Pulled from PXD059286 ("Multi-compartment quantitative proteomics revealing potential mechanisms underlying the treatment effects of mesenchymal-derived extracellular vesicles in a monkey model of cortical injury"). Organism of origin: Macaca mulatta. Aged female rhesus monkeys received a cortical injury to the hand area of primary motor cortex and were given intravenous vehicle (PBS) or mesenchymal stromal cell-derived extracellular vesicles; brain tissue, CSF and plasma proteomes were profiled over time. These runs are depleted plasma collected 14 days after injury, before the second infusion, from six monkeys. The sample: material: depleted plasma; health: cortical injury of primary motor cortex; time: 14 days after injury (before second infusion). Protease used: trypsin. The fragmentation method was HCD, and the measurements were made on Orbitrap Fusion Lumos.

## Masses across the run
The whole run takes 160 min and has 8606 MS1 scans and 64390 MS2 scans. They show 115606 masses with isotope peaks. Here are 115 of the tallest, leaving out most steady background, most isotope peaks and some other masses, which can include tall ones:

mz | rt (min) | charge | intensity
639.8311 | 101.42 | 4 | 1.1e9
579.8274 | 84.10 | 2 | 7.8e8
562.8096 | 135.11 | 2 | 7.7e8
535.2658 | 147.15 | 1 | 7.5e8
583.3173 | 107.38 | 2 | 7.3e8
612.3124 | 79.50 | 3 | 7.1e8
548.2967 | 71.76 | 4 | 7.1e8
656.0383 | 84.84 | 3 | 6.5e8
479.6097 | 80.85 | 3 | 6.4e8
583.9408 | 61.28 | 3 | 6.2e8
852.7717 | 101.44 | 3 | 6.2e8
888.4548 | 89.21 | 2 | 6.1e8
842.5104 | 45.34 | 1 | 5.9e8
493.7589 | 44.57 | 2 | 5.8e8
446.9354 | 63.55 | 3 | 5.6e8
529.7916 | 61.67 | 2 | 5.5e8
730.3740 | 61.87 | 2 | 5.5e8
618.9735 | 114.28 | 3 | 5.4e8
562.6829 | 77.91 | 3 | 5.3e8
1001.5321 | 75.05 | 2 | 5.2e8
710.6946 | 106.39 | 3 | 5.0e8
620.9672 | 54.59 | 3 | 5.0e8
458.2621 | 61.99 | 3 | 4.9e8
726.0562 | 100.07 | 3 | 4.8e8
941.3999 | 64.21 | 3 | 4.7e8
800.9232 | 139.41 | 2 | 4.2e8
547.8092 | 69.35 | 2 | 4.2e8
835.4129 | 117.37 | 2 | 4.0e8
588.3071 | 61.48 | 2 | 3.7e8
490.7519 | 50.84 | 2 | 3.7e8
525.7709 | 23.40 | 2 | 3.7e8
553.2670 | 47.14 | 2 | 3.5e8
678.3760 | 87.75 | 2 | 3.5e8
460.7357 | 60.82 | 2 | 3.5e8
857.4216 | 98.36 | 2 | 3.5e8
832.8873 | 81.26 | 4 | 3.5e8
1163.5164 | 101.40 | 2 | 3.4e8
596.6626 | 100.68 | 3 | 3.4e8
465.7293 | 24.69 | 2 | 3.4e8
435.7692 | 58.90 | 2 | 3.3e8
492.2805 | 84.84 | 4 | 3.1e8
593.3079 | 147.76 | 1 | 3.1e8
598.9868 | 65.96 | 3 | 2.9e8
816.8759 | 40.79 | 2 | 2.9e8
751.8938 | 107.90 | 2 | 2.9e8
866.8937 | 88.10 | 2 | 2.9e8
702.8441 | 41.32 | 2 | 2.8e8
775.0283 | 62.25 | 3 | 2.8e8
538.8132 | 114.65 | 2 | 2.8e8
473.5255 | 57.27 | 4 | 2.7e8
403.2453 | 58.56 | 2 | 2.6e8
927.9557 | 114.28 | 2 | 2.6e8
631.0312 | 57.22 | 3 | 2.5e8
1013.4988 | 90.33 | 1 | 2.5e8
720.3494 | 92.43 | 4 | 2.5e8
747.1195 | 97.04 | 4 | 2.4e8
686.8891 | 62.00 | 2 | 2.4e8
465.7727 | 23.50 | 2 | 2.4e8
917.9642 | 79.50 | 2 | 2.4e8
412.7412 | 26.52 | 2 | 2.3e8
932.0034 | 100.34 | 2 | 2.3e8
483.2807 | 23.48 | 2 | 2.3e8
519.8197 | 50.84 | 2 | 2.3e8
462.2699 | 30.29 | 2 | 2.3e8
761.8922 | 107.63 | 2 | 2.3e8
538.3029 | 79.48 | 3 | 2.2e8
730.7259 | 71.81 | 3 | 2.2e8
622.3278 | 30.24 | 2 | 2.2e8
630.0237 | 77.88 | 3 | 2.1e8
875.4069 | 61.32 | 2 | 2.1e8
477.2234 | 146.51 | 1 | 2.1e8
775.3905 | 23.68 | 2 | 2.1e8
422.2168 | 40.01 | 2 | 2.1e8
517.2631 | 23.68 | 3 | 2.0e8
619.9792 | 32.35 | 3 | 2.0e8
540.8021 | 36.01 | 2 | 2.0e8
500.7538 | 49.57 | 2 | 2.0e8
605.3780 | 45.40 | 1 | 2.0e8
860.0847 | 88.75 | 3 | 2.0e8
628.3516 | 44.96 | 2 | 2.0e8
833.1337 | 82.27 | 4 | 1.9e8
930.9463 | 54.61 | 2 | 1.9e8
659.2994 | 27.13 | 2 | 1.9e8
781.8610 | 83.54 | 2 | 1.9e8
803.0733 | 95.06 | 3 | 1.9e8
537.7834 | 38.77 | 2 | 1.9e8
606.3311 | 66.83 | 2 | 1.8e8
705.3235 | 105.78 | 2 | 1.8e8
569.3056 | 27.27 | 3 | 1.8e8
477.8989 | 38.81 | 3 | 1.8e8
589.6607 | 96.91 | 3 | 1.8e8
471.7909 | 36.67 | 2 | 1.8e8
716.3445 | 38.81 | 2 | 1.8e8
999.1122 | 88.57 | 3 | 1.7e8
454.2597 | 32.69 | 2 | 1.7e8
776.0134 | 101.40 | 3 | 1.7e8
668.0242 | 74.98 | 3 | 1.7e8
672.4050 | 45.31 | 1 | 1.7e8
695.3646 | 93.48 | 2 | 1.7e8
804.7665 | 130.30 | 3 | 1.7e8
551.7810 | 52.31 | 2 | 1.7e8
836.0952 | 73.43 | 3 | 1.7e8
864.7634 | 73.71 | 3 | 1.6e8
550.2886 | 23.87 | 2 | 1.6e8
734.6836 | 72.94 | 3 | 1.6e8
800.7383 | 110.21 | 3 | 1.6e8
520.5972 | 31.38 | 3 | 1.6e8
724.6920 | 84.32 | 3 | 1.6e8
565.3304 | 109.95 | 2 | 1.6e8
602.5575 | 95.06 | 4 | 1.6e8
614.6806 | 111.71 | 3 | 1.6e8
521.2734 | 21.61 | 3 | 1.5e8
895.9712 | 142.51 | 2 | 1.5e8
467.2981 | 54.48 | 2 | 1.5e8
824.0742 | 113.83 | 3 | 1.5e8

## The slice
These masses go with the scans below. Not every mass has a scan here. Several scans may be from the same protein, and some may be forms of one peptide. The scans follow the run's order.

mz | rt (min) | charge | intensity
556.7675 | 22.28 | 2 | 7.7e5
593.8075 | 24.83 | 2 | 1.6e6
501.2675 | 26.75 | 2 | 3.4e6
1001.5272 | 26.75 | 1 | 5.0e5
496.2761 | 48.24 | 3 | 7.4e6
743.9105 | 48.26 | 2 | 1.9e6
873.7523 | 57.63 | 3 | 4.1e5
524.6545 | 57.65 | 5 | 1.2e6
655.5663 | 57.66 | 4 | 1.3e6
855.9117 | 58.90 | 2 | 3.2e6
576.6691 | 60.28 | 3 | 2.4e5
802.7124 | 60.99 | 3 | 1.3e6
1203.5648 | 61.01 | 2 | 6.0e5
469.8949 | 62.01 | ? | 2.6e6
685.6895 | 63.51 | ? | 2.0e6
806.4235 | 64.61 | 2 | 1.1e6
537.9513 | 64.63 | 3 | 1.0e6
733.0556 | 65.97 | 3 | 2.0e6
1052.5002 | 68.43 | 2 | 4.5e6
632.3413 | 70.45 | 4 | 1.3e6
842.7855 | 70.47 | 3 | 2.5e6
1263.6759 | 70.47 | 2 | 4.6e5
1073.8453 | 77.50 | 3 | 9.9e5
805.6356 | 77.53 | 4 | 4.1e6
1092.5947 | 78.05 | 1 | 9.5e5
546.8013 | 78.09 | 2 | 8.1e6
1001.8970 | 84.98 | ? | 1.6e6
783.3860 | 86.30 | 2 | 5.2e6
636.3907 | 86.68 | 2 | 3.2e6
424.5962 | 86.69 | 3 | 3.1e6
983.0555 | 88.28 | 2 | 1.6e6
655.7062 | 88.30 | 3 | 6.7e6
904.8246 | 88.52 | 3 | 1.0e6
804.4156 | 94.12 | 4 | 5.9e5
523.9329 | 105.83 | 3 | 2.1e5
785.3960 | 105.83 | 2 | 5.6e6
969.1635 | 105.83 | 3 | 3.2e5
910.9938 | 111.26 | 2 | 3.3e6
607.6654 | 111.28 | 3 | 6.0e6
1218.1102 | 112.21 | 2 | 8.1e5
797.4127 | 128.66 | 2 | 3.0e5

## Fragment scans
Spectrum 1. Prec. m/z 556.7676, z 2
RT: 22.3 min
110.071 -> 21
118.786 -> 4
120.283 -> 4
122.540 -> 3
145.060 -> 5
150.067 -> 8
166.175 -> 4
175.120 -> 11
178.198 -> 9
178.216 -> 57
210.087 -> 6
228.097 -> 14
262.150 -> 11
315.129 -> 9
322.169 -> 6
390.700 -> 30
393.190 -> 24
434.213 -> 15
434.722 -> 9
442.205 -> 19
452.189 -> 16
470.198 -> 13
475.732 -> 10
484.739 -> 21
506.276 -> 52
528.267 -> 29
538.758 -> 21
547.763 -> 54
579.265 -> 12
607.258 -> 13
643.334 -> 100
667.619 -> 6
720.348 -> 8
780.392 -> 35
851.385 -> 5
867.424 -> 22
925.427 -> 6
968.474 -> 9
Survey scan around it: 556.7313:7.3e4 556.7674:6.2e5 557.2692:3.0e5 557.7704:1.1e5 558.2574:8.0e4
Ion assignments:
643.334	y5
547.763	precursor-H2O(2+)
506.276	y4
780.392	y6
390.700	y6(2+)
393.190	y3
867.424	y7
484.739	y8(2+)
110.071	imm. H
442.205	a5
452.189	b5-H2O
434.213	y7(2+)
228.097	b3-H2O
607.258	b6
470.198	b5
579.265	a6
262.150	y2
175.120	y1
475.732	y8-H2O(2+)
968.474	y8
315.129	b4-H2O
720.348	b7
322.169	y5(2+)
851.385	b8
145.060	b2
Potential peptides:
1) GSTSHHLMSR, probability 0.99

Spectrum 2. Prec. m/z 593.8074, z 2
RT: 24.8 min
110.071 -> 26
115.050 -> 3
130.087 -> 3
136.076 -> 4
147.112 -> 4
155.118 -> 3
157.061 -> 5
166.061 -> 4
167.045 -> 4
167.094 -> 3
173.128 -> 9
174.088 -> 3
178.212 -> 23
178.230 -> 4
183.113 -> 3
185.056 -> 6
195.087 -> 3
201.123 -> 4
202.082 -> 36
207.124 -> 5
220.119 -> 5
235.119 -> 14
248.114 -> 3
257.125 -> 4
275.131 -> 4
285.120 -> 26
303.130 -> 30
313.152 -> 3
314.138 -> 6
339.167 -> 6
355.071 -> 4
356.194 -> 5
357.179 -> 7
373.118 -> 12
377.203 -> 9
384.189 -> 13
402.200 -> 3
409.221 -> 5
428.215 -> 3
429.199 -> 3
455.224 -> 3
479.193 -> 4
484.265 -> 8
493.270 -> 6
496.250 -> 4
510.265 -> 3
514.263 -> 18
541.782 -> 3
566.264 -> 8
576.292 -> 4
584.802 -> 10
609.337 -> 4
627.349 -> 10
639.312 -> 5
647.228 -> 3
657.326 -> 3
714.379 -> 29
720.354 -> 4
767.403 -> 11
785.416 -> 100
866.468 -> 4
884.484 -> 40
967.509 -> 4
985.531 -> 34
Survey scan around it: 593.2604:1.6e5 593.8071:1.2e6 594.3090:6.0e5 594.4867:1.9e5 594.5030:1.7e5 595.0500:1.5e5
Ion assignments:
785.416	y7
884.484	y8
202.082	b2
985.531	y9
303.130	b3
714.379	y6
285.120	b3-H2O
110.071	imm. H
514.263	y4
384.189	b4-H2O
767.403	y7-H2O
584.802	precursor-H2O(2+)
627.349	y5
377.203	y3
173.128	TV-CO internal
484.265	y9-H2O(2+)
185.056	b2-NH3
493.270	y9(2+)
409.221	ASLH internal
147.112	y1
496.250	y4-H2O
609.337	y5-H2O
866.468	y8-H2O
201.123	TV internal
455.224	b5-H2O
402.200	b4
541.782	y10-NH3(2+)
183.113	TV-H2O internal
130.087	y1-NH3
174.088	a2
Potential peptides:
1) SNTVASLHTEK, probability 0.99

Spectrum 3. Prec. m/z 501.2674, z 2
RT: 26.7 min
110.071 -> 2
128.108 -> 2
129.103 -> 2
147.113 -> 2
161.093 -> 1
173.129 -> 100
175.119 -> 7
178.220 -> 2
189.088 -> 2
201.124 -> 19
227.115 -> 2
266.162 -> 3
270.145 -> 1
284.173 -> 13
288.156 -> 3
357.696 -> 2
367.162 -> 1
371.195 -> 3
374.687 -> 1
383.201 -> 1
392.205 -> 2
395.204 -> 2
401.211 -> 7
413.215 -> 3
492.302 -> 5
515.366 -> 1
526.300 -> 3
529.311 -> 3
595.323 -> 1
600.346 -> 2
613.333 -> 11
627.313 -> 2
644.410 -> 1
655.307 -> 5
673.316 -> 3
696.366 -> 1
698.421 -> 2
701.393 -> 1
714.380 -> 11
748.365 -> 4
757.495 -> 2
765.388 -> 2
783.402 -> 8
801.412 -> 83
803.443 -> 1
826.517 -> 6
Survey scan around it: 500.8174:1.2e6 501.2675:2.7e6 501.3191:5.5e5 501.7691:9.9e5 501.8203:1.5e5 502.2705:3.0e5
Ion assignments:
173.129	a2
801.412	y7
201.124	b2
284.173	y2
714.380	y6
613.333	y5
783.402	y7-H2O
401.211	y7(2+)
288.156	b3
266.162	y2-H2O
413.215	y3
371.195	b4-H2O
526.300	y4
129.103	y1-H2O
110.071	imm. H
189.088	ST internal
395.204	y3-H2O
147.113	y1
392.205	y7-H2O(2+)
357.696	y6(2+)
595.323	y5-H2O
270.145	b3-H2O
161.093	ST-CO internal
696.366	y6-H2O
Potential peptides:
1) SISTSLEHK, probability 0.99
Probably mixed in: SRIEVLKR, charge 2, m/z 500.82; its peaks: y1 175.119, y4 515.366, y5 644.410, b6 698.421, y6 757.495, b7 826.517

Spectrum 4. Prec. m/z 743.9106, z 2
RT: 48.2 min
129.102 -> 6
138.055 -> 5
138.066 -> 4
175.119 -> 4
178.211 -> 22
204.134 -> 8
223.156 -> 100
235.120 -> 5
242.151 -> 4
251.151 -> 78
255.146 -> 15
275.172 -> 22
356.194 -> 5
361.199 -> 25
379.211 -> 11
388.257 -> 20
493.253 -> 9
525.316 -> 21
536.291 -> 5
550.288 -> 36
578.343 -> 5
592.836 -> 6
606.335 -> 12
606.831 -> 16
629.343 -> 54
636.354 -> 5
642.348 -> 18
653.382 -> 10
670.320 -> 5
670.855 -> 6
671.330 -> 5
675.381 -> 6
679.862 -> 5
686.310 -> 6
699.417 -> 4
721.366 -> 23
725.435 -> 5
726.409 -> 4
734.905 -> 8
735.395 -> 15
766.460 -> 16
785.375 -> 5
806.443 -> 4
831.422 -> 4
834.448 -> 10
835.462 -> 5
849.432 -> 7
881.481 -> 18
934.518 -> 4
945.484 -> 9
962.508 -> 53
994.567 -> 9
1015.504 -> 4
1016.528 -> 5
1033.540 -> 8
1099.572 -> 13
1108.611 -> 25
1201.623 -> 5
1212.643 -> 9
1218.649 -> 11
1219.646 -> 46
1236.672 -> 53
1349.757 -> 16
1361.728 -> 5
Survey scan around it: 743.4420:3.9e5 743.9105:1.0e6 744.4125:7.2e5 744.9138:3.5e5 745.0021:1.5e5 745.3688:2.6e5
Ion assignments:
223.156	a2
251.151	b2
1236.672	y11
962.508	b8
1219.646	y11-NH3
550.288	b9(2+)
361.199	b3-H2O
1108.611	y10
721.366	b6
275.172	y3
525.316	y5
388.257	y4
642.348	b11(2+)
881.481	y8
766.460	y7
606.831	b10(2+)
1349.757	y12
735.395	precursor-NH3(2+)
1099.572	b9
606.335	b5
379.211	b3
1218.649	y11-H2O
653.382	y6
834.448	b7
1212.643	b10
994.567	y9
493.253	b4
945.484	b8-NH3
204.134	y2
734.905	precursor-H2O(2+)
129.102	y1-H2O
675.381	y12(2+)
670.855	b12(2+)
356.194	IQN internal
578.343	a5
636.354	y6-NH3
934.518	a8
242.151	IQ internal
Potential peptides:
1) HIQNIDIQHLAGK, probability 0.99

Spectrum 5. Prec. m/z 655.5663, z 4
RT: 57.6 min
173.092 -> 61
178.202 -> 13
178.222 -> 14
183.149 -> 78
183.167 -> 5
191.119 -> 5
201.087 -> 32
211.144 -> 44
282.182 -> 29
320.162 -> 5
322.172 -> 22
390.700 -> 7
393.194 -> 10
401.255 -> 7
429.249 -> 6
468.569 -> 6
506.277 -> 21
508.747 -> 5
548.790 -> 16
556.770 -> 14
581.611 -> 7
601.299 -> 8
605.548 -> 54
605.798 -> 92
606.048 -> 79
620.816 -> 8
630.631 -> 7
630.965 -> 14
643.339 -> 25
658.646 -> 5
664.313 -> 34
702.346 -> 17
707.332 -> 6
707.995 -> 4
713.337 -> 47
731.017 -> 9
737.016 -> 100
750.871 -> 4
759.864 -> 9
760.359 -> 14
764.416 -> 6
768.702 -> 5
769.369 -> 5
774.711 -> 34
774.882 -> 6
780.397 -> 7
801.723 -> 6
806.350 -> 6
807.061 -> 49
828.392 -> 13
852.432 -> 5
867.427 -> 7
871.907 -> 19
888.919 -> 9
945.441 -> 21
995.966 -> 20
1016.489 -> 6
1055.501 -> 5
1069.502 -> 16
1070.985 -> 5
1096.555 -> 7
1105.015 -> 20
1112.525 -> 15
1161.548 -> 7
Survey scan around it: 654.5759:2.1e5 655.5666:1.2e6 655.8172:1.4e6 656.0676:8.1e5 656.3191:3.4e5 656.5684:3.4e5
Relative to scan 1, the neutral mass is about 1506.72 Da heavier. Recurring here: scan 1's y3, y4, y5, y5(2+), y6, y6(2+) and y7.
Ion assignments:
737.016	y19(3+)
605.798	y21(4+) iso1
606.048	y21(4+) iso2
183.149	PL-CO internal
173.092	a2
605.548	y21(4+)
807.061	y21(3+)
713.337	y18(3+)
211.144	PL internal
664.313	y17(3+)
774.711	y20(3+)
201.087	b2
282.182	PLA internal
643.339	y5
322.172	y5(2+)
506.277	y4
945.441	y16(2+)
1105.015	y19(2+)
995.966	y17(2+)
871.907	y15(2+)
702.346	y12(2+)
1069.502	y18(2+)
1112.525	y10
556.770	y10(2+)
760.359	y13(2+) iso1
630.965	y16(3+) iso1
828.392	y14(2+)
393.194	y3
759.864	y13(2+)
620.816	y11(2+)
630.631	y16(3+)
780.397	y6
581.611	y15(3+)
390.700	y6(2+)
867.427	y7
468.569	y12(3+)
429.249	PLAF internal
1055.501	y9
320.162	AFT internal
Potential peptides:
1) AEPLAFTFSHDYKGSTSHHLMSR, probability 0.99

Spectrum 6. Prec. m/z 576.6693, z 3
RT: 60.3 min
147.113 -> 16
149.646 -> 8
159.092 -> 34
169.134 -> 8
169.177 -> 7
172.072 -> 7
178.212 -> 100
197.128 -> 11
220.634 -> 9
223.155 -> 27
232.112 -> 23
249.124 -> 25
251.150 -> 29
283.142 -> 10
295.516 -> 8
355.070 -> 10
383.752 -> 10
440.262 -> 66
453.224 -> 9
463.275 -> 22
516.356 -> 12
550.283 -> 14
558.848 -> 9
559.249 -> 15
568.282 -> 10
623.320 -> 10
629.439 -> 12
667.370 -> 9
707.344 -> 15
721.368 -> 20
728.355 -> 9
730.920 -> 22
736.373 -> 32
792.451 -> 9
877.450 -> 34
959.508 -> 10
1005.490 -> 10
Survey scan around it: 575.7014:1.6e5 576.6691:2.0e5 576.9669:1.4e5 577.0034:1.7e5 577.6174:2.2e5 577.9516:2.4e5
Against scan 4, this peptide measures about 241.18 Da heavier. The peaks in common include scan 4's b2, b6 and b9(2+). Shifted by that mass: scan 4's y3 to 516.356 (y5 here), y4 to 629.439 (y6 here).
Ion assignments:
251.150	b2
223.155	a2
730.920	y13-NH3(2+)
721.368	b6
147.113	y1
550.283	b9(2+)
516.356	y5
629.439	y6
383.752	y7(2+)
Potential peptides:
1) HIQNIDIQHLAGKLK, probability 0.90

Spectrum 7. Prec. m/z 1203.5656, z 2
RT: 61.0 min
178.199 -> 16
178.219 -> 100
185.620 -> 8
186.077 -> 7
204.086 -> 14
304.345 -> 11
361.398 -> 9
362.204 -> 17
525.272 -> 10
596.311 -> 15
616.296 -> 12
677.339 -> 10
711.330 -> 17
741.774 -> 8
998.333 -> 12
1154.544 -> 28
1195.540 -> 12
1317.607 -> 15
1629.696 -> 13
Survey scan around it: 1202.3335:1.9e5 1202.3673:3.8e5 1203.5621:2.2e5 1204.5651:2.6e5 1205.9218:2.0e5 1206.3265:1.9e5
Ion assignments:
1154.544	y10
711.330	y6
362.204	y3
1317.607	y11
596.311	y5
525.272	y4
Potential peptides:
1) LKTQFNNNEYSQDLDAYNTK, probability 0.90

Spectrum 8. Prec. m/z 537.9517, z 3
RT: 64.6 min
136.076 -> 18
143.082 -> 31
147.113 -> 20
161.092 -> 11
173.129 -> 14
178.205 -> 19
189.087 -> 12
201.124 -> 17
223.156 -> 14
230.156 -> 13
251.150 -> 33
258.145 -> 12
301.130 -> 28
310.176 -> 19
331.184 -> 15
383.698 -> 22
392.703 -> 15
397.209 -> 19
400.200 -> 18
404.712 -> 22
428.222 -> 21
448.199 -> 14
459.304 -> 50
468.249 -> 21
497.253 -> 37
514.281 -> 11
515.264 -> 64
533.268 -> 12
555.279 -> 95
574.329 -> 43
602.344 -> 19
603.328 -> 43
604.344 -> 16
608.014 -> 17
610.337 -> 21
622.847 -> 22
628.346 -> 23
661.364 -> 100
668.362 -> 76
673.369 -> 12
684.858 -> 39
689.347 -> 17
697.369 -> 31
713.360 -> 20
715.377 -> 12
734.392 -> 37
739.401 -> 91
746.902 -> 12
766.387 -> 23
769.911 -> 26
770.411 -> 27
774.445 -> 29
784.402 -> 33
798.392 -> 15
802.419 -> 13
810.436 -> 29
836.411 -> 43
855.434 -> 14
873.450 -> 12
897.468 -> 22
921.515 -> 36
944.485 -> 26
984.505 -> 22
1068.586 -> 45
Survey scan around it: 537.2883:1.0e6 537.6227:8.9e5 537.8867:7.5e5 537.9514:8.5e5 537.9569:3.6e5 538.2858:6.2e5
Ion assignments:
555.279	y5
739.401	y7
668.362	y6
515.264	b4
497.253	b4-H2O
784.402	b7-H2O
251.150	b2
697.369	b6-H2O
810.436	y8
944.485	b9
628.346	b5
984.505	y10
897.468	y9
428.222	b8-H2O(2+)
610.337	b5-H2O
468.249	y4
147.113	y1
310.176	y2
397.209	y3
136.076	imm. Y
201.124	IS internal
392.703	b7-H2O(2+)
223.156	a2
173.129	IS-CO internal
855.434	b8-H2O
802.419	b7
715.377	b6
873.450	b8
Potential peptides:
1) HIYTISSAALSASYK, probability 0.99
Probably mixed in: AAVYHFFISDGVRK, charge 3, m/z 537.29; its peaks: b2 143.082, y4 459.304, y5 574.329, y6 661.364, y7 774.445, b7 836.411, y8 921.515, y9 1068.586

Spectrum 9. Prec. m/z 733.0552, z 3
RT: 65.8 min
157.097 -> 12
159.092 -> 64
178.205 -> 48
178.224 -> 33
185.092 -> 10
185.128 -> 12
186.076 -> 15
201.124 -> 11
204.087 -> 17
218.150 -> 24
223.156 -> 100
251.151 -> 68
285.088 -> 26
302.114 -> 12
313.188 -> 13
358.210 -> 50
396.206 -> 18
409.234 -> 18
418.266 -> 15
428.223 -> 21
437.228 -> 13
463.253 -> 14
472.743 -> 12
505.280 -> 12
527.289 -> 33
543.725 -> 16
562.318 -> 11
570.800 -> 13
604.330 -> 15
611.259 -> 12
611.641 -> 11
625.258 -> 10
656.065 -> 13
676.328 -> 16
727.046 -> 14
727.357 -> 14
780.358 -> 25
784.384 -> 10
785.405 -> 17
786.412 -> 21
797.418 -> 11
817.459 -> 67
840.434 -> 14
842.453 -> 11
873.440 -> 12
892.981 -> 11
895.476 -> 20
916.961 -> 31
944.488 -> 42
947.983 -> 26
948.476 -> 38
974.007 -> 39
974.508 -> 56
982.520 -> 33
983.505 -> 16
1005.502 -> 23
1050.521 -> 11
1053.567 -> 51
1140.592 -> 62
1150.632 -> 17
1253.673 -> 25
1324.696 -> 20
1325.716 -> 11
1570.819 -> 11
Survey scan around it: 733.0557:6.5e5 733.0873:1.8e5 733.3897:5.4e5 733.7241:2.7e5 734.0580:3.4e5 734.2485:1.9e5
Compared with scan 8, this peptide measures about 585.31 Da heavier. The peaks in common include that scan's b2, b8 and b9. Shifted by that mass: scan 8's y2 to 895.476 (y8 here), y3 to 982.520 (y9 here), y4 to 1053.567 (y10 here), y5 to 1140.592 (y11 here), y6 to 1253.673 (y12 here).
Ion assignments:
223.156	a2
251.151	b2
1140.592	y11
974.508	y19(2+) iso1
1053.567	y10
358.210	y7-NH3(2+)
944.488	b9
974.007	y19(2+)
982.520	y9
527.289	y10(2+)
1253.673	y12
218.150	y2
428.223	b8-H2O(2+)
1324.696	y13
895.476	y8
396.206	b3-H2O
785.405	y16(2+)
604.330	y6
418.266	y4
727.046	precursor-H2O(3+)
437.228	b8(2+)
570.800	y11(2+)
873.440	b8
185.128	AL internal
472.743	b9(2+)
797.418	b15(2+)
201.124	y2-NH3
Potential peptides:
1) HIYTISSAALSASYKADTVAK, probability 0.99

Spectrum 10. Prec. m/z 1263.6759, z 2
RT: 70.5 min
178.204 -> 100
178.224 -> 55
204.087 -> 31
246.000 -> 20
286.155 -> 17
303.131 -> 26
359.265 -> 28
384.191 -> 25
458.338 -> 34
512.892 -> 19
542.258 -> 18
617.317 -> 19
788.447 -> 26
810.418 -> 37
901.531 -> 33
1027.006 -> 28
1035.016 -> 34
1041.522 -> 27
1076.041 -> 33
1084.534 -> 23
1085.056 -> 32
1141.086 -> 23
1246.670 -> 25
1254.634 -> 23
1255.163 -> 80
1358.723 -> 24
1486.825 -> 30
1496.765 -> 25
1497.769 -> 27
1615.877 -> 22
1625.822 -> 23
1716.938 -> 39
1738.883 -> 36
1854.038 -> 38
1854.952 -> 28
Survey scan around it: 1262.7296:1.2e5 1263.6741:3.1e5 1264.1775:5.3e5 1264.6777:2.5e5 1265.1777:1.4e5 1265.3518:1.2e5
Against scan 2, this peptide measures about 1339.74 Da heavier. Shared peaks include scan 2's b3. Moved by the same mass: scan 2's y1 to 1486.825 (y13 here), y3 to 1716.938 (y15 here).
Ion assignments:
1255.163	precursor-NH3(2+)
1716.938	y15
810.418	b8
1738.883	b16
1035.016	b19(2+)
458.338	y4
1076.041	b20-NH3(2+)
901.531	y8
1486.825	y13
359.265	y3
1497.769	b14 iso1
303.131	b3
788.447	y7
384.191	b4-H2O
1496.765	b14
1084.534	b20(2+)
1141.086	b21(2+)
1625.822	b15
1615.877	y14
542.258	b6-H2O
Potential peptides:
1) SNTVASLHTEKNTLELSNEVIVK, probability 0.90

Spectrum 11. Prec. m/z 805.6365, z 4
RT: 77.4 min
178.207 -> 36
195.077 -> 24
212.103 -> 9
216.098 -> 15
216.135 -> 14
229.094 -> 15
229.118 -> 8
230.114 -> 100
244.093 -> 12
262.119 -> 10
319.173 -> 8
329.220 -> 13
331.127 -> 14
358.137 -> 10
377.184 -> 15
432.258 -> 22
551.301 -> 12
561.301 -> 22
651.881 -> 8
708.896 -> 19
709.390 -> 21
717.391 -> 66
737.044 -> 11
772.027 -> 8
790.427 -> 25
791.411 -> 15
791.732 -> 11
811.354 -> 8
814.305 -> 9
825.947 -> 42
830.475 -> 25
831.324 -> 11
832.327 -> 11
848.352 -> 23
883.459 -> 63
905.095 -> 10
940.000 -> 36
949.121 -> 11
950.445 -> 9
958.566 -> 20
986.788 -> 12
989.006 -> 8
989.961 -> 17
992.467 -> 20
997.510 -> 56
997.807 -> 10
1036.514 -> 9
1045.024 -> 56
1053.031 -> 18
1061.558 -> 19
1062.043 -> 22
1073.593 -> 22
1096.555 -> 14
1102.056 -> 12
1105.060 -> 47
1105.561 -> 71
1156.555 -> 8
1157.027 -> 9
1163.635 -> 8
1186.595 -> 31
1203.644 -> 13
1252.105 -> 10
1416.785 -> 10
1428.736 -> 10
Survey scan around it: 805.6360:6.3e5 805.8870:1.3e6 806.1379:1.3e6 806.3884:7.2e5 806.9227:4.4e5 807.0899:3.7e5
Ion assignments:
230.114	b2
1105.561	y20(2+) iso1
717.391	y7
883.459	y16(2+)
997.510	y18(2+)
1105.060	y20(2+)
825.947	y15(2+)
940.000	y17(2+)
1186.595	y21(2+)
830.475	y8
790.427	y14(2+)
848.352	b7
432.258	y4
561.301	y5
1073.593	y10
958.566	y9
708.896	y13(2+)
1053.031	y19-NH3(2+)
229.094	NN internal
216.098	SQ internal
377.184	b3
331.127	SQD internal
1096.555	y20-NH3(2+)
244.093	NE internal
737.044	y20(3+)
832.327	b7-NH3 iso1
831.324	b7-NH3
262.119	FN internal
358.137	NNE internal
1416.785	y13
212.103	b2-H2O
989.006	y18-NH3(2+)
229.118	DL internal
319.173	y3
651.881	y12(2+)
Potential peptides:
1) TQFNNNEYSQDLDAYNTKDKIGVELSGR, probability 0.99

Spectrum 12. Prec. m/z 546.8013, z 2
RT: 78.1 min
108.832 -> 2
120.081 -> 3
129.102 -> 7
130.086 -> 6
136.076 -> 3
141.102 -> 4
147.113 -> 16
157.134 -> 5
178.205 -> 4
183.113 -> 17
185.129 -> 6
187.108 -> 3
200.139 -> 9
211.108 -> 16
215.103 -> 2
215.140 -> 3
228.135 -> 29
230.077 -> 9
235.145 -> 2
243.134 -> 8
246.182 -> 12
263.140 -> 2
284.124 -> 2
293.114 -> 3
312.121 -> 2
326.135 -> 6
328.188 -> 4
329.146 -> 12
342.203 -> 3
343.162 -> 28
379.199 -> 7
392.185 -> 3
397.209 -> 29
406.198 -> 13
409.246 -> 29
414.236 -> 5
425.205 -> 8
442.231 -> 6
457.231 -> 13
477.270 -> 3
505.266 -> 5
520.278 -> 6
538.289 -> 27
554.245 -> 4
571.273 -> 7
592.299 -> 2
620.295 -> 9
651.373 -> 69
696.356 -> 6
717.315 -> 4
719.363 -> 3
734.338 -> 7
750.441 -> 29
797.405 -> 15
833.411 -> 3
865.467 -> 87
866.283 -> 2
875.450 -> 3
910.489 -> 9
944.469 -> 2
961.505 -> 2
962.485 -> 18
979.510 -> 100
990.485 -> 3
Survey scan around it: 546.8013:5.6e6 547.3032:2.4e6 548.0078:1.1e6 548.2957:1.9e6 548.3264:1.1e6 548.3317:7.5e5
Ion assignments:
979.510	y8
865.467	y7
651.373	y5
409.246	y3
750.441	y6
228.135	b2
343.162	b3
538.289	y4
962.485	y8-NH3
211.108	b2-NH3
147.113	y1
406.198	LEY internal
457.231	DVLE internal
246.182	y2
329.146	NDV internal
200.139	a2
230.077	ND internal
243.134	LE internal
425.205	b4-NH3
129.102	y1-H2O
326.135	b3-NH3
442.231	b4
520.278	y4-H2O
130.086	y1-NH3
505.266	VLEY internal
414.236	a4
328.188	DVL internal
293.114	EY internal
187.108	DV-CO internal
392.185	EYV internal
342.203	VLE internal
215.140	LE-CO internal
136.076	imm. Y
215.103	DV internal
235.145	YV-CO internal
961.505	y8-H2O
263.140	YV internal
Potential peptides:
1) INDVLEYVK, probability 0.99

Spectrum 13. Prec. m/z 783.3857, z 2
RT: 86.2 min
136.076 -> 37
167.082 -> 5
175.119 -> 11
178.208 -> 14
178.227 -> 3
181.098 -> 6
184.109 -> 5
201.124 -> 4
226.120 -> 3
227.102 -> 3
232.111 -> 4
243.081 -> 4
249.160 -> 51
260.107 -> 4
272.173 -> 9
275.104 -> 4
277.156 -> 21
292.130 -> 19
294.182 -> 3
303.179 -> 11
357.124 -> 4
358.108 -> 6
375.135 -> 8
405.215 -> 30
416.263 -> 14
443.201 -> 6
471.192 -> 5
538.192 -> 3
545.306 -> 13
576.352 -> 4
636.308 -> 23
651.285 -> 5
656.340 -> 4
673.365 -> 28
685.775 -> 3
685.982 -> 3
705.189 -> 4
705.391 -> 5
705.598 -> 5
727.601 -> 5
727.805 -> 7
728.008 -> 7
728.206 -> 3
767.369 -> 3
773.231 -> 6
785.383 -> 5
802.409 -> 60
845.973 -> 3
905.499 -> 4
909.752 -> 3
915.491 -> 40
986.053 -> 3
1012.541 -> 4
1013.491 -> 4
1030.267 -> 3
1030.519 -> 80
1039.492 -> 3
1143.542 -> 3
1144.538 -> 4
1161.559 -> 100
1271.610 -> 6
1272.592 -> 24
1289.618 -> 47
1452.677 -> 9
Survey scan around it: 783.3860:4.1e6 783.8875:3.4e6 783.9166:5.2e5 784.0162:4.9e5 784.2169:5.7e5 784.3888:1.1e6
Ion assignments:
1161.559	y9
1030.519	y8
802.409	y6
249.160	a2
1289.618	y10
915.491	y7
136.076	imm. Y
405.215	b3
673.365	y5
1272.592	y10-NH3
636.308	y10-H2O(2+)
277.156	b2
292.130	YQ internal
416.263	y3
545.306	y4
303.179	y2
175.119	y1
1452.677	y11
375.135	QMD internal
1271.610	y10-H2O
651.285	b5
785.383	y6-NH3
1013.491	y8-NH3
656.340	y5-NH3
260.107	QM internal
232.111	QM-CO internal
1144.538	y9-NH3
1143.542	y9-H2O
Potential peptides:
1) IYQMDIEQELQR, probability 0.99

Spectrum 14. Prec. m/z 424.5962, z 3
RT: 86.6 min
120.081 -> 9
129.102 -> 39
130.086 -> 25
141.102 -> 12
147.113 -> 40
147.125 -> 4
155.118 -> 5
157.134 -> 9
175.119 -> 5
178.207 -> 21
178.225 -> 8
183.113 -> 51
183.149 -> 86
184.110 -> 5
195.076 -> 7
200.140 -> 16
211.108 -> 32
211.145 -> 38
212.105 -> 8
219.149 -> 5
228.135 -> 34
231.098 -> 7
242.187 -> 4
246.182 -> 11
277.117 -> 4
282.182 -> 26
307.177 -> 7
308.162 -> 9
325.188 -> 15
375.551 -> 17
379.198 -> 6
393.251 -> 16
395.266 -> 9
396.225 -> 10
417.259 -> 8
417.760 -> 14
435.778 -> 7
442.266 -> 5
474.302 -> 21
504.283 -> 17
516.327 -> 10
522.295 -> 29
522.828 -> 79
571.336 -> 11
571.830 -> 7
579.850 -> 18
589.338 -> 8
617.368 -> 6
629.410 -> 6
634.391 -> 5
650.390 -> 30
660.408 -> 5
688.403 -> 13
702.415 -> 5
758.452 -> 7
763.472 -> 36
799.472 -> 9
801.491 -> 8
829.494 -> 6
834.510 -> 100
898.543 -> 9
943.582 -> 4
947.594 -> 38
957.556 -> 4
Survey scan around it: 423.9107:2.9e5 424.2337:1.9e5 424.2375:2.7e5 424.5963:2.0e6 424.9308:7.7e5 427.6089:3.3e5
Ion assignments:
834.510	y7
183.149	PL-CO internal
522.828	y9(2+)
147.113	y1
129.102	y1-H2O
947.594	y8
211.145	PL internal
763.472	y6
228.135	b2
211.108	b2-NH3
650.390	y5
522.295	y4
282.182	PLA internal
130.086	y1-NH3
474.302	y8(2+)
579.850	y10(2+)
504.283	y4-H2O
200.140	a2
393.251	y3
325.188	b3
417.760	y7(2+)
246.182	y2
571.336	y10-NH3(2+)
396.225	NPLA internal
308.162	b3-NH3
120.081	imm. F
395.266	PLAL internal
212.105	NP internal
307.177	b3-H2O
184.110	NP-CO internal
442.266	ALKE internal
277.117	EF internal
242.187	LK internal
Potential peptides:
1) INPLALKEFVK, probability 0.99

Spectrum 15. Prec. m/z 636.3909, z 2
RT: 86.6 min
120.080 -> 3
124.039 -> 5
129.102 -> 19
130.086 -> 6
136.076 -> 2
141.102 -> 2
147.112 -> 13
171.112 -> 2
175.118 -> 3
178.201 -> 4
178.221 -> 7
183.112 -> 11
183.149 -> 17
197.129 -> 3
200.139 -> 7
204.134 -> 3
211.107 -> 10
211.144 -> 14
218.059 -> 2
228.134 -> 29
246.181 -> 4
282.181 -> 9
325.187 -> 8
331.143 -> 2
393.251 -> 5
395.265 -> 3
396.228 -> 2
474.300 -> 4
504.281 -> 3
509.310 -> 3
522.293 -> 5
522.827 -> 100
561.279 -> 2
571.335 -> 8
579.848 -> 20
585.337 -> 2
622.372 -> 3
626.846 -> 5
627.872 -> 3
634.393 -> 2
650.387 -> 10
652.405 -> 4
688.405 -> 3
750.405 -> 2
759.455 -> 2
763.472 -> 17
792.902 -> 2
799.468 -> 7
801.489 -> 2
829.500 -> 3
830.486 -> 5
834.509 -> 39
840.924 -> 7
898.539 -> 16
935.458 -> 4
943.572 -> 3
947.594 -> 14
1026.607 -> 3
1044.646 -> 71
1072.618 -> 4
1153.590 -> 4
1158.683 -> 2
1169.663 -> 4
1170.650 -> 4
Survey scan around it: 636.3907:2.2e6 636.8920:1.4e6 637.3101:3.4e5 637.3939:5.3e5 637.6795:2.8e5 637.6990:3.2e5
The same neutral mass as scan 14, at another charge and at about the same time. The peaks in common include scan 14's y4, y5, y6, y7, y8, y8(2+), y9(2+) and y10(2+).
Ion assignments:
522.827	y9(2+)
1044.646	y9
834.509	y7
228.134	b2
579.848	y10(2+)
129.102	y1-H2O
183.149	PL-CO internal
763.472	y6
211.144	PL internal
947.594	y8
147.112	y1
211.107	b2-NH3
650.387	y5
282.181	PLA internal
571.335	y10-NH3(2+)
325.187	b3
200.139	a2
130.086	y1-NH3
522.293	y4
393.251	y3
474.300	y8(2+)
246.181	y2
652.405	PLALKE internal
509.310	b5
120.080	imm. F
504.281	y4-H2O
627.872	precursor-NH3(2+)
1026.607	b9
395.265	PLAL internal
1158.683	y10
Potential peptides:
1) INPLALKEFVK, probability 0.99

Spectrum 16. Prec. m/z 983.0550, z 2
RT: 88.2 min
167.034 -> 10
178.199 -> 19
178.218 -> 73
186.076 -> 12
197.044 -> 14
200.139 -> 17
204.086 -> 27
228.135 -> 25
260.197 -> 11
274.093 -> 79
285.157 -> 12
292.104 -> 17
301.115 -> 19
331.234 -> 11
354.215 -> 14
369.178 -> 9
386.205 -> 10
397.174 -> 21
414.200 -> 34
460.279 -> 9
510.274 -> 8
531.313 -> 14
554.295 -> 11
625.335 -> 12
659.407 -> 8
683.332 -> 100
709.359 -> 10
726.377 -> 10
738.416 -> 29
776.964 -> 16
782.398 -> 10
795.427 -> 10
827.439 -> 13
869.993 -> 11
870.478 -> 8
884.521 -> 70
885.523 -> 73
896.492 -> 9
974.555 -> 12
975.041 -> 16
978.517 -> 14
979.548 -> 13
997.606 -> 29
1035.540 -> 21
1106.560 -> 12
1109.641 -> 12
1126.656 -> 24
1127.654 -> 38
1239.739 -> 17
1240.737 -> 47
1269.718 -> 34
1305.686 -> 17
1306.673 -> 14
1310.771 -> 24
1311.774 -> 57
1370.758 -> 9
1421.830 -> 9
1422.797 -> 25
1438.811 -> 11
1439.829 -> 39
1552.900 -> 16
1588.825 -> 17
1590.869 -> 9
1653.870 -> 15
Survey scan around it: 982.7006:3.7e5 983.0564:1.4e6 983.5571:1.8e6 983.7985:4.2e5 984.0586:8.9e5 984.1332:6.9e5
Ion assignments:
885.523	y8 iso1
884.521	y8
414.200	b4
997.606	y9
228.135	b2
1126.656	y10
1310.771	y12
397.174	b4-NH3
301.115	NGE internal
1239.739	y11
200.139	a2
354.215	PQK internal
531.313	y5
625.335	PQKAEA internal
1109.641	y10-NH3
285.157	b3
974.555	precursor-NH3(2+)
331.234	y3
554.295	PQKAE internal
260.197	y2
1438.811	y13
726.377	b7
709.359	b7-NH3
386.205	a4
460.279	y4
659.407	y6
Potential peptides:
1) LNGEIQALELPQKAEALK, probability 0.99

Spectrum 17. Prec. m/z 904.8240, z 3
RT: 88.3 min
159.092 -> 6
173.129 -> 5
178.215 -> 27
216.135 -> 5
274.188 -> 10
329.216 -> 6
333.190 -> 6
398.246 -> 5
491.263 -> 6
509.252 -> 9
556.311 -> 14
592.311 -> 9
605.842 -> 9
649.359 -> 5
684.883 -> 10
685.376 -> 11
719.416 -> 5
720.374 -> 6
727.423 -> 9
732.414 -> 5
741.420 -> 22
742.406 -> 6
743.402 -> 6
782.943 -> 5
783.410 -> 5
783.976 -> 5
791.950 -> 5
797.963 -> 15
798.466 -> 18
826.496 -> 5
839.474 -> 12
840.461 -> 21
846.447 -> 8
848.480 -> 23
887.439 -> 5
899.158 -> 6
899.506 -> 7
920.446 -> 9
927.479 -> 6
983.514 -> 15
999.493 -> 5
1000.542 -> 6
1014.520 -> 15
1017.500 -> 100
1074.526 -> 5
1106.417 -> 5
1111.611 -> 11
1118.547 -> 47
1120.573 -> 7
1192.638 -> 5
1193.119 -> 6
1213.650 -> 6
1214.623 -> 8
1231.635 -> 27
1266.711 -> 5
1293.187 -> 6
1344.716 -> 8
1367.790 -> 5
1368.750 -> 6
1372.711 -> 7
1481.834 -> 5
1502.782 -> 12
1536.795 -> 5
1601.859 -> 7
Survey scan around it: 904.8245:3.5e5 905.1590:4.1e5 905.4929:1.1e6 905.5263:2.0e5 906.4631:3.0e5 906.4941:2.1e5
Ion assignments:
1017.500	y9
1118.547	y10
1231.635	y11
848.480	b16(2+)
741.420	b14(2+)
798.466	b15(2+) iso1
983.514	b9
797.963	b15(2+)
556.311	b10(2+)
1502.782	y14
839.474	b16-H2O(2+)
1111.611	b10
684.883	b13(2+)
605.842	b11(2+)
920.446	y8
592.311	y5
509.252	y9(2+)
1214.623	y11-NH3
846.447	b8
1344.716	y12
1601.859	y15
491.263	y4
333.190	y2
159.092	imm. W
899.158	precursor-NH3(3+)
720.374	y6
329.216	b3
1368.750	b13
999.493	y9-H2O
1481.834	b14
398.246	b4-H2O
216.135	b2
1192.638	y22(2+)
732.414	b14-H2O(2+)
649.359	b12(2+)
Potential peptides:
1) KSISTSLEHKVSALLTPAEQTGTWK, probability 0.99

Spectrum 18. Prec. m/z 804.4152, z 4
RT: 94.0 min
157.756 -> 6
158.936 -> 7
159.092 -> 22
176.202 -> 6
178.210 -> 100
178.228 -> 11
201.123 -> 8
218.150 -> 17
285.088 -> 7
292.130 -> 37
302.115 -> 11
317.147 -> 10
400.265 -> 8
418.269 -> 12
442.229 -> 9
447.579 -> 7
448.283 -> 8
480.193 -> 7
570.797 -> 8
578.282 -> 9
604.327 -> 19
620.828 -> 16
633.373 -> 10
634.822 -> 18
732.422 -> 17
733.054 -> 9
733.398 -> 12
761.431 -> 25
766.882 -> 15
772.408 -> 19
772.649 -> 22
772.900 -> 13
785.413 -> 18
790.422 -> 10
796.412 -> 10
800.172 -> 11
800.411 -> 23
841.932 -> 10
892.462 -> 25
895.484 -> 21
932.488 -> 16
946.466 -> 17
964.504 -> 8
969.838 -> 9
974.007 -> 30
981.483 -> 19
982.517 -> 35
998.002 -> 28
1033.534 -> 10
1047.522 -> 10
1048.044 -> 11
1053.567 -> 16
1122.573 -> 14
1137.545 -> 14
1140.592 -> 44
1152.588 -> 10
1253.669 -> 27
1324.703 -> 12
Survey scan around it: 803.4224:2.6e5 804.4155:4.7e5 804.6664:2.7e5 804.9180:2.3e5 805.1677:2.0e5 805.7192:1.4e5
Compared with scan 9, this peptide measures about 1017.49 Da heavier. Shared peaks include scan 9's y9, y10, y11, y11(2+), y12, y13, y16(2+) and y19(2+). Moved by the same mass, divided by the ion's charge: scan 9's b9(2+) to 981.483 (b18(2+) here).
Ion assignments:
1140.592	y11
292.130	b3
982.517	y9
974.007	y19(2+)
1253.669	y12
892.462	y18(2+)
895.484	y8
604.327	y6
981.483	b18(2+)
785.413	y16(2+)
634.822	b11(2+)
732.422	y7
218.150	y2
1053.567	y10
932.488	y26(3+)
766.882	b13(2+)
1122.573	y11-H2O
1137.545	b10-H2O
1324.703	y13
418.269	y4
800.172	precursor-NH3(4+)
317.147	SSAA internal
733.054	y21(3+)
578.282	b10(2+)
964.504	y9-H2O
570.797	y11(2+)
201.123	y2-NH3
Potential peptides:
1) GAYQNNEIKHIYTISSAALSASYKADTVAK, probability 0.99

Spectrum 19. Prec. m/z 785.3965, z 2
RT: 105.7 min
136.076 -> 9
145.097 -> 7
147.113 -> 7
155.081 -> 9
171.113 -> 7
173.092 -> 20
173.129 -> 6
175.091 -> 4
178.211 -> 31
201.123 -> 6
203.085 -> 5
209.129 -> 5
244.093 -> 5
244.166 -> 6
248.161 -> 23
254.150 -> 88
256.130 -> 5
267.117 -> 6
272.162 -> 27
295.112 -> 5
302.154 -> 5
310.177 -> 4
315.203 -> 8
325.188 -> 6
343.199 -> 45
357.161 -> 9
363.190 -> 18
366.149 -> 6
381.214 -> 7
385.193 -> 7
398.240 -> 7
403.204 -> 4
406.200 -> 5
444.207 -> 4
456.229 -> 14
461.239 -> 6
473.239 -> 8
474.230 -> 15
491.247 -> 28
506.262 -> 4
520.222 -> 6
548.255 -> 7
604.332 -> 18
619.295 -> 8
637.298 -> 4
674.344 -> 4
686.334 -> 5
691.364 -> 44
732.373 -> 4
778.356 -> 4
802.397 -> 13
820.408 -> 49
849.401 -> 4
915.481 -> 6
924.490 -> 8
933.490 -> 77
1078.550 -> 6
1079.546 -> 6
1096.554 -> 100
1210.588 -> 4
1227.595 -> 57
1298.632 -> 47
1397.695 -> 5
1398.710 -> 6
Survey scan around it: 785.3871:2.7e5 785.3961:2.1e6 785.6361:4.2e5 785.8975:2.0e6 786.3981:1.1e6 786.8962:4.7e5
Ion assignments:
1096.554	y9
254.150	b3-H2O
933.490	y8
1227.595	y10
820.408	y7
1298.632	y11
343.199	b4
691.364	y6
491.247	y4
272.162	b3
248.161	y2
173.092	b2
604.332	y5
363.190	y3
456.229	b5-H2O
802.397	y7-H2O
136.076	imm. Y
155.081	b2-H2O
619.295	b6-H2O
473.239	y4-H2O
315.203	a4
145.097	a2
147.113	y1
171.113	VA internal
1398.710	y12 iso1
201.123	TV internal
1079.546	b10
267.117	MY-CO internal
173.129	TV-CO internal
1078.550	y9-H2O
244.166	a3
366.149	AMY internal
325.188	b4-H2O
915.481	y8-H2O
1397.695	y12
295.112	MY internal
302.154	VAM internal
203.085	AM internal
406.200	YLE internal
244.093	QD internal
444.207	SLQD internal
732.373	b7-H2O
403.204	TVAM internal
175.091	AM-CO internal
637.298	b6
Potential peptides:
1) ATVAMYLESLQDTK, probability 0.99

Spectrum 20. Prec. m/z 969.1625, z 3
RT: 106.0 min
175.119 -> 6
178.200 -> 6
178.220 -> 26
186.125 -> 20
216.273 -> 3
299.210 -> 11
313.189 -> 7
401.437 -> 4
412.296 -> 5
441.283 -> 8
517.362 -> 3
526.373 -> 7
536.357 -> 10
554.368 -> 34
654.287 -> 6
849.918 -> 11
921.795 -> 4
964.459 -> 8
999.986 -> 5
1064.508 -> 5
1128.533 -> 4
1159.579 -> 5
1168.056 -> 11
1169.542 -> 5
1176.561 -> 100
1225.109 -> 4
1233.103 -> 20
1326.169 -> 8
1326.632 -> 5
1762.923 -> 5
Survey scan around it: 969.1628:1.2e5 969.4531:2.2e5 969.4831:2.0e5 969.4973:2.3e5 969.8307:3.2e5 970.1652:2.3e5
Ion assignments:
1176.561	y19(2+)
554.368	b6
186.125	GK internal
1233.103	y20(2+)
1168.056	y19-NH3(2+)
849.918	y13(2+)
299.210	LGK internal
536.357	b6-H2O
964.459	y15(2+)
441.283	b5
526.373	a6
313.189	b4
654.287	PQQAND internal
175.119	y1
412.296	LGKL internal
999.986	y16(2+)
Potential peptides:
1) AALGKLPQQANDYLNSFNWERQVSR, probability 0.90

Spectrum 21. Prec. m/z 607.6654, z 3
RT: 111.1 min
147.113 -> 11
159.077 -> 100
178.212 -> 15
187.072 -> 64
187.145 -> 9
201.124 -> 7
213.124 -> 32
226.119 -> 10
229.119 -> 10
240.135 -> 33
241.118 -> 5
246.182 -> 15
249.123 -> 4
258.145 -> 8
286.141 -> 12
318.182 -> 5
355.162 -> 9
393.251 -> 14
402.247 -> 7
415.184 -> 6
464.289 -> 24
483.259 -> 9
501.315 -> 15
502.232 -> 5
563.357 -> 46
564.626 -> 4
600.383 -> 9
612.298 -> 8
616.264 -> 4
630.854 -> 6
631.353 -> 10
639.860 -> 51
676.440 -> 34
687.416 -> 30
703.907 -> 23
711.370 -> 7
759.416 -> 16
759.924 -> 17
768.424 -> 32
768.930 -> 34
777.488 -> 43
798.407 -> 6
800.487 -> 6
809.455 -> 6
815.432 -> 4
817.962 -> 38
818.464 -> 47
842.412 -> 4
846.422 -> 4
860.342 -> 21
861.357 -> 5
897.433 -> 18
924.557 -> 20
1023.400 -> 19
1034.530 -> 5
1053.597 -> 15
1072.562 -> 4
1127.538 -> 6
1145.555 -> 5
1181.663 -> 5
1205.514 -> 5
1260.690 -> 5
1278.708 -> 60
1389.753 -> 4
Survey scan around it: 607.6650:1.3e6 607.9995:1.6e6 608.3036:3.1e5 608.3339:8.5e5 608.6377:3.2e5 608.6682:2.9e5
Ion assignments:
159.077	a2
187.072	b2
1278.708	y11
639.860	y11(2+)
818.464	y14(2+) iso1
563.357	y5
777.488	y7
817.962	y14(2+)
676.440	y6
768.930	y13(2+) iso1
768.424	y13(2+)
464.289	y4
703.907	y12(2+)
924.557	y8
897.433	b8
759.924	y13-H2O(2+) iso1
759.416	y13-H2O(2+)
246.182	y2
1053.597	y9
393.251	y3
286.141	b3
147.113	y1
226.119	PQ internal
229.119	VE internal
483.259	EKPQ internal
355.162	PQE internal
258.145	a3
201.124	VE-CO internal
415.184	b4
1127.538	b10-H2O
630.854	y11-H2O(2+)
809.455	y14-NH3(2+)
318.182	VAF internal
1145.555	b10
1181.663	y10
502.232	PQEF internal
249.123	FT internal
Potential peptides:
1) DAVEKPQEFTIVAFVK, probability 0.99

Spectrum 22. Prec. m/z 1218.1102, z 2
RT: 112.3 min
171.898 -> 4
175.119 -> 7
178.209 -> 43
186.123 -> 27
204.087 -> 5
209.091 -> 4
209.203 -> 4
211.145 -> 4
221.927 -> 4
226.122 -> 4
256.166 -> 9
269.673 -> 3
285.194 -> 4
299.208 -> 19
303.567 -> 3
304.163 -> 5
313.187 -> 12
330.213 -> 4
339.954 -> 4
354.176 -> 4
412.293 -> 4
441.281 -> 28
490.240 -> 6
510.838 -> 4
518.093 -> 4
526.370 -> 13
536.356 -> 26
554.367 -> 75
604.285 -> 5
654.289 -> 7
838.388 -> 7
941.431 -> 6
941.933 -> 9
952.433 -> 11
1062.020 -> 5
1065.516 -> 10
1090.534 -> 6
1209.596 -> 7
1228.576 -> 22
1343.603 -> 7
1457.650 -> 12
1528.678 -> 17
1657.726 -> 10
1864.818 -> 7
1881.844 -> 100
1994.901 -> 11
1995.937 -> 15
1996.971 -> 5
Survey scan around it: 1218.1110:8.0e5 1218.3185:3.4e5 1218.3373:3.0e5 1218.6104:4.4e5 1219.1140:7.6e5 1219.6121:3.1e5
Against scan 20, the neutral mass is about 470.26 Da lighter. Shared peaks include that scan's b4, b5, b6 and y1. Shifted by that mass, divided by the ion's charge: scan 20's y19(2+) to 941.431 (y15(2+) here).
Ion assignments:
1881.844	y15
554.367	b6
441.281	b5
186.123	GK internal
536.356	b6-H2O
1228.576	y9
299.208	LGK internal
1528.678	y12
526.370	a6
313.187	b4
1457.650	y11
952.433	y7
1065.516	y8
941.933	y15(2+) iso1
256.166	b3
1343.603	y10
175.119	y1
1864.818	y15-NH3
838.388	y6
654.289	PQQAND internal
1209.596	precursor-NH3(2+)
941.431	y15(2+)
1090.534	y18(2+)
490.240	y3
304.163	y2
604.285	y4
1062.020	y17(2+)
211.145	LP internal
285.194	a4
354.176	PQQ internal
412.293	LGKL internal
Potential peptides:
1) AALGKLPQQANDYLNSFNWER, probability 0.99

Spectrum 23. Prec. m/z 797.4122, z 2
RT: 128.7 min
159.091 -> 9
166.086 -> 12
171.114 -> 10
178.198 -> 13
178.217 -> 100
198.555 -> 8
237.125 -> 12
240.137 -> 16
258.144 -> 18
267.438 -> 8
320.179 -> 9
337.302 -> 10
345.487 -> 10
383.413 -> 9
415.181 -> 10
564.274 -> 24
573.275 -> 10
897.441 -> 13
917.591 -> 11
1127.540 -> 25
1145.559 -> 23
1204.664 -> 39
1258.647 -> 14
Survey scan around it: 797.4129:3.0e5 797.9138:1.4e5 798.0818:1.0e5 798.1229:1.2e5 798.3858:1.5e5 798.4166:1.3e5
Relative to scan 21, this peptide measures about 227.16 Da lighter. Shared peaks include scan 21's b4, b8 and b10. Shifted by that mass: that scan's y3 to 166.086 (y1 here), y4 to 237.125 (y2 here).
Ion assignments:
1127.540	b10-H2O
564.274	b10-H2O(2+)
1145.559	b10
258.144	a3
1258.647	b11
897.441	b8
237.125	y2
166.086	y1
573.275	b10(2+)
415.181	b4
Potential peptides:
1) DAVEKPQEFTIVAF, probability 0.90

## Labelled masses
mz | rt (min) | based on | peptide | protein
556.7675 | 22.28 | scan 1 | GSTSHHLMSR | APOB
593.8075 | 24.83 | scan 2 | SNTVASLHTEK | APOB
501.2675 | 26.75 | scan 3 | SISTSLEHK | APOB
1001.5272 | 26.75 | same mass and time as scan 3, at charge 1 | SISTSLEHK | APOB
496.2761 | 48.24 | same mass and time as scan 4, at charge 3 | HIQNIDIQHLAGK | APOB
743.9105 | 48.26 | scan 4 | HIQNIDIQHLAGK | APOB
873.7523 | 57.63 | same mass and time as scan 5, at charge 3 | AEPLAFTFSHDYKGSTSHHLMSR | APOB
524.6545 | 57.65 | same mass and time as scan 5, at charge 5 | AEPLAFTFSHDYKGSTSHHLMSR | APOB
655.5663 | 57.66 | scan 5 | AEPLAFTFSHDYKGSTSHHLMSR | APOB
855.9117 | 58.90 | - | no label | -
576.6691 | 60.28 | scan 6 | HIQNIDIQHLAGKLK | APOB
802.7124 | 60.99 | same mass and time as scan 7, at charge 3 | LKTQFNNNEYSQDLDAYNTK | APOB
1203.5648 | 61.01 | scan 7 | LKTQFNNNEYSQDLDAYNTK | APOB
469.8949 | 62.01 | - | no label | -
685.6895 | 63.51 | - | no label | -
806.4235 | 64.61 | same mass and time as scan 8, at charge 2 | HIYTISSAALSASYK | APOB
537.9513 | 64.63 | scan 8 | HIYTISSAALSASYK | APOB
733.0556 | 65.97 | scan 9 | HIYTISSAALSASYKADTVAK | APOB
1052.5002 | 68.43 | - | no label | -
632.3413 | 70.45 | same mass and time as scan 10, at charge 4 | SNTVASLHTEKNTLELSNEVIVK | APOB
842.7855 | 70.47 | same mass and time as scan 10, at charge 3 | SNTVASLHTEKNTLELSNEVIVK | APOB
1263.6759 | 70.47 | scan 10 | SNTVASLHTEKNTLELSNEVIVK | APOB
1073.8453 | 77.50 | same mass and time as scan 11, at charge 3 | TQFNNNEYSQDLDAYNTKDKIGVELSGR | APOB
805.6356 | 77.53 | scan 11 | TQFNNNEYSQDLDAYNTKDKIGVELSGR | APOB
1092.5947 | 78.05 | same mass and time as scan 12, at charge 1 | INDVLEYVK | APOB
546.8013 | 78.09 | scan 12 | INDVLEYVK | APOB
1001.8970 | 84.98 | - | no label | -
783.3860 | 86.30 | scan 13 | IYQMDIEQELQR | APOB
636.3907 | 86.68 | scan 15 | INPLALKEFVK | APOB
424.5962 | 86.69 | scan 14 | INPLALKEFVK | APOB
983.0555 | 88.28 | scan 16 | LNGEIQALELPQKAEALK | APOB
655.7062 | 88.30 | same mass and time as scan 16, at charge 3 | LNGEIQALELPQKAEALK | APOB
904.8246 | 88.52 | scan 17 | KSISTSLEHKVSALLTPAEQTGTWK | APOB
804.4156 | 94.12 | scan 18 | GAYQNNEIKHIYTISSAALSASYKADTVAK | APOB
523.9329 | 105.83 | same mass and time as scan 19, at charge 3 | ATVAMYLESLQDTK | APOB
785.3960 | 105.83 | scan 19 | ATVAMYLESLQDTK | APOB
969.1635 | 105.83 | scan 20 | AALGKLPQQANDYLNSFNWERQVSR | APOB
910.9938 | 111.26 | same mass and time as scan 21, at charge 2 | DAVEKPQEFTIVAFVK | APOB
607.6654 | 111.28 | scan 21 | DAVEKPQEFTIVAFVK | APOB
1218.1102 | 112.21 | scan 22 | AALGKLPQQANDYLNSFNWER | APOB
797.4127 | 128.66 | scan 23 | DAVEKPQEFTIVAF | APOB

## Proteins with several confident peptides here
- Scans 1, 2, 3, 4, 5, 6, 7, 8, 9, 10, 11, 12, 13, 14, 15, 16, 17, 18, 19, 20, 21, 22 and 23: 22 peptides of Apolipoprotein B-100 (APOB, F7CEU1). These scans cover residues 1825-1854, 1931-2008, 2040-2055, 2109-2133, 2268-2282, 2306-2314, 2446-2463, 2471-2484, 2519-2530, 2815-2825 and 2850-2872 of its 4555 residues.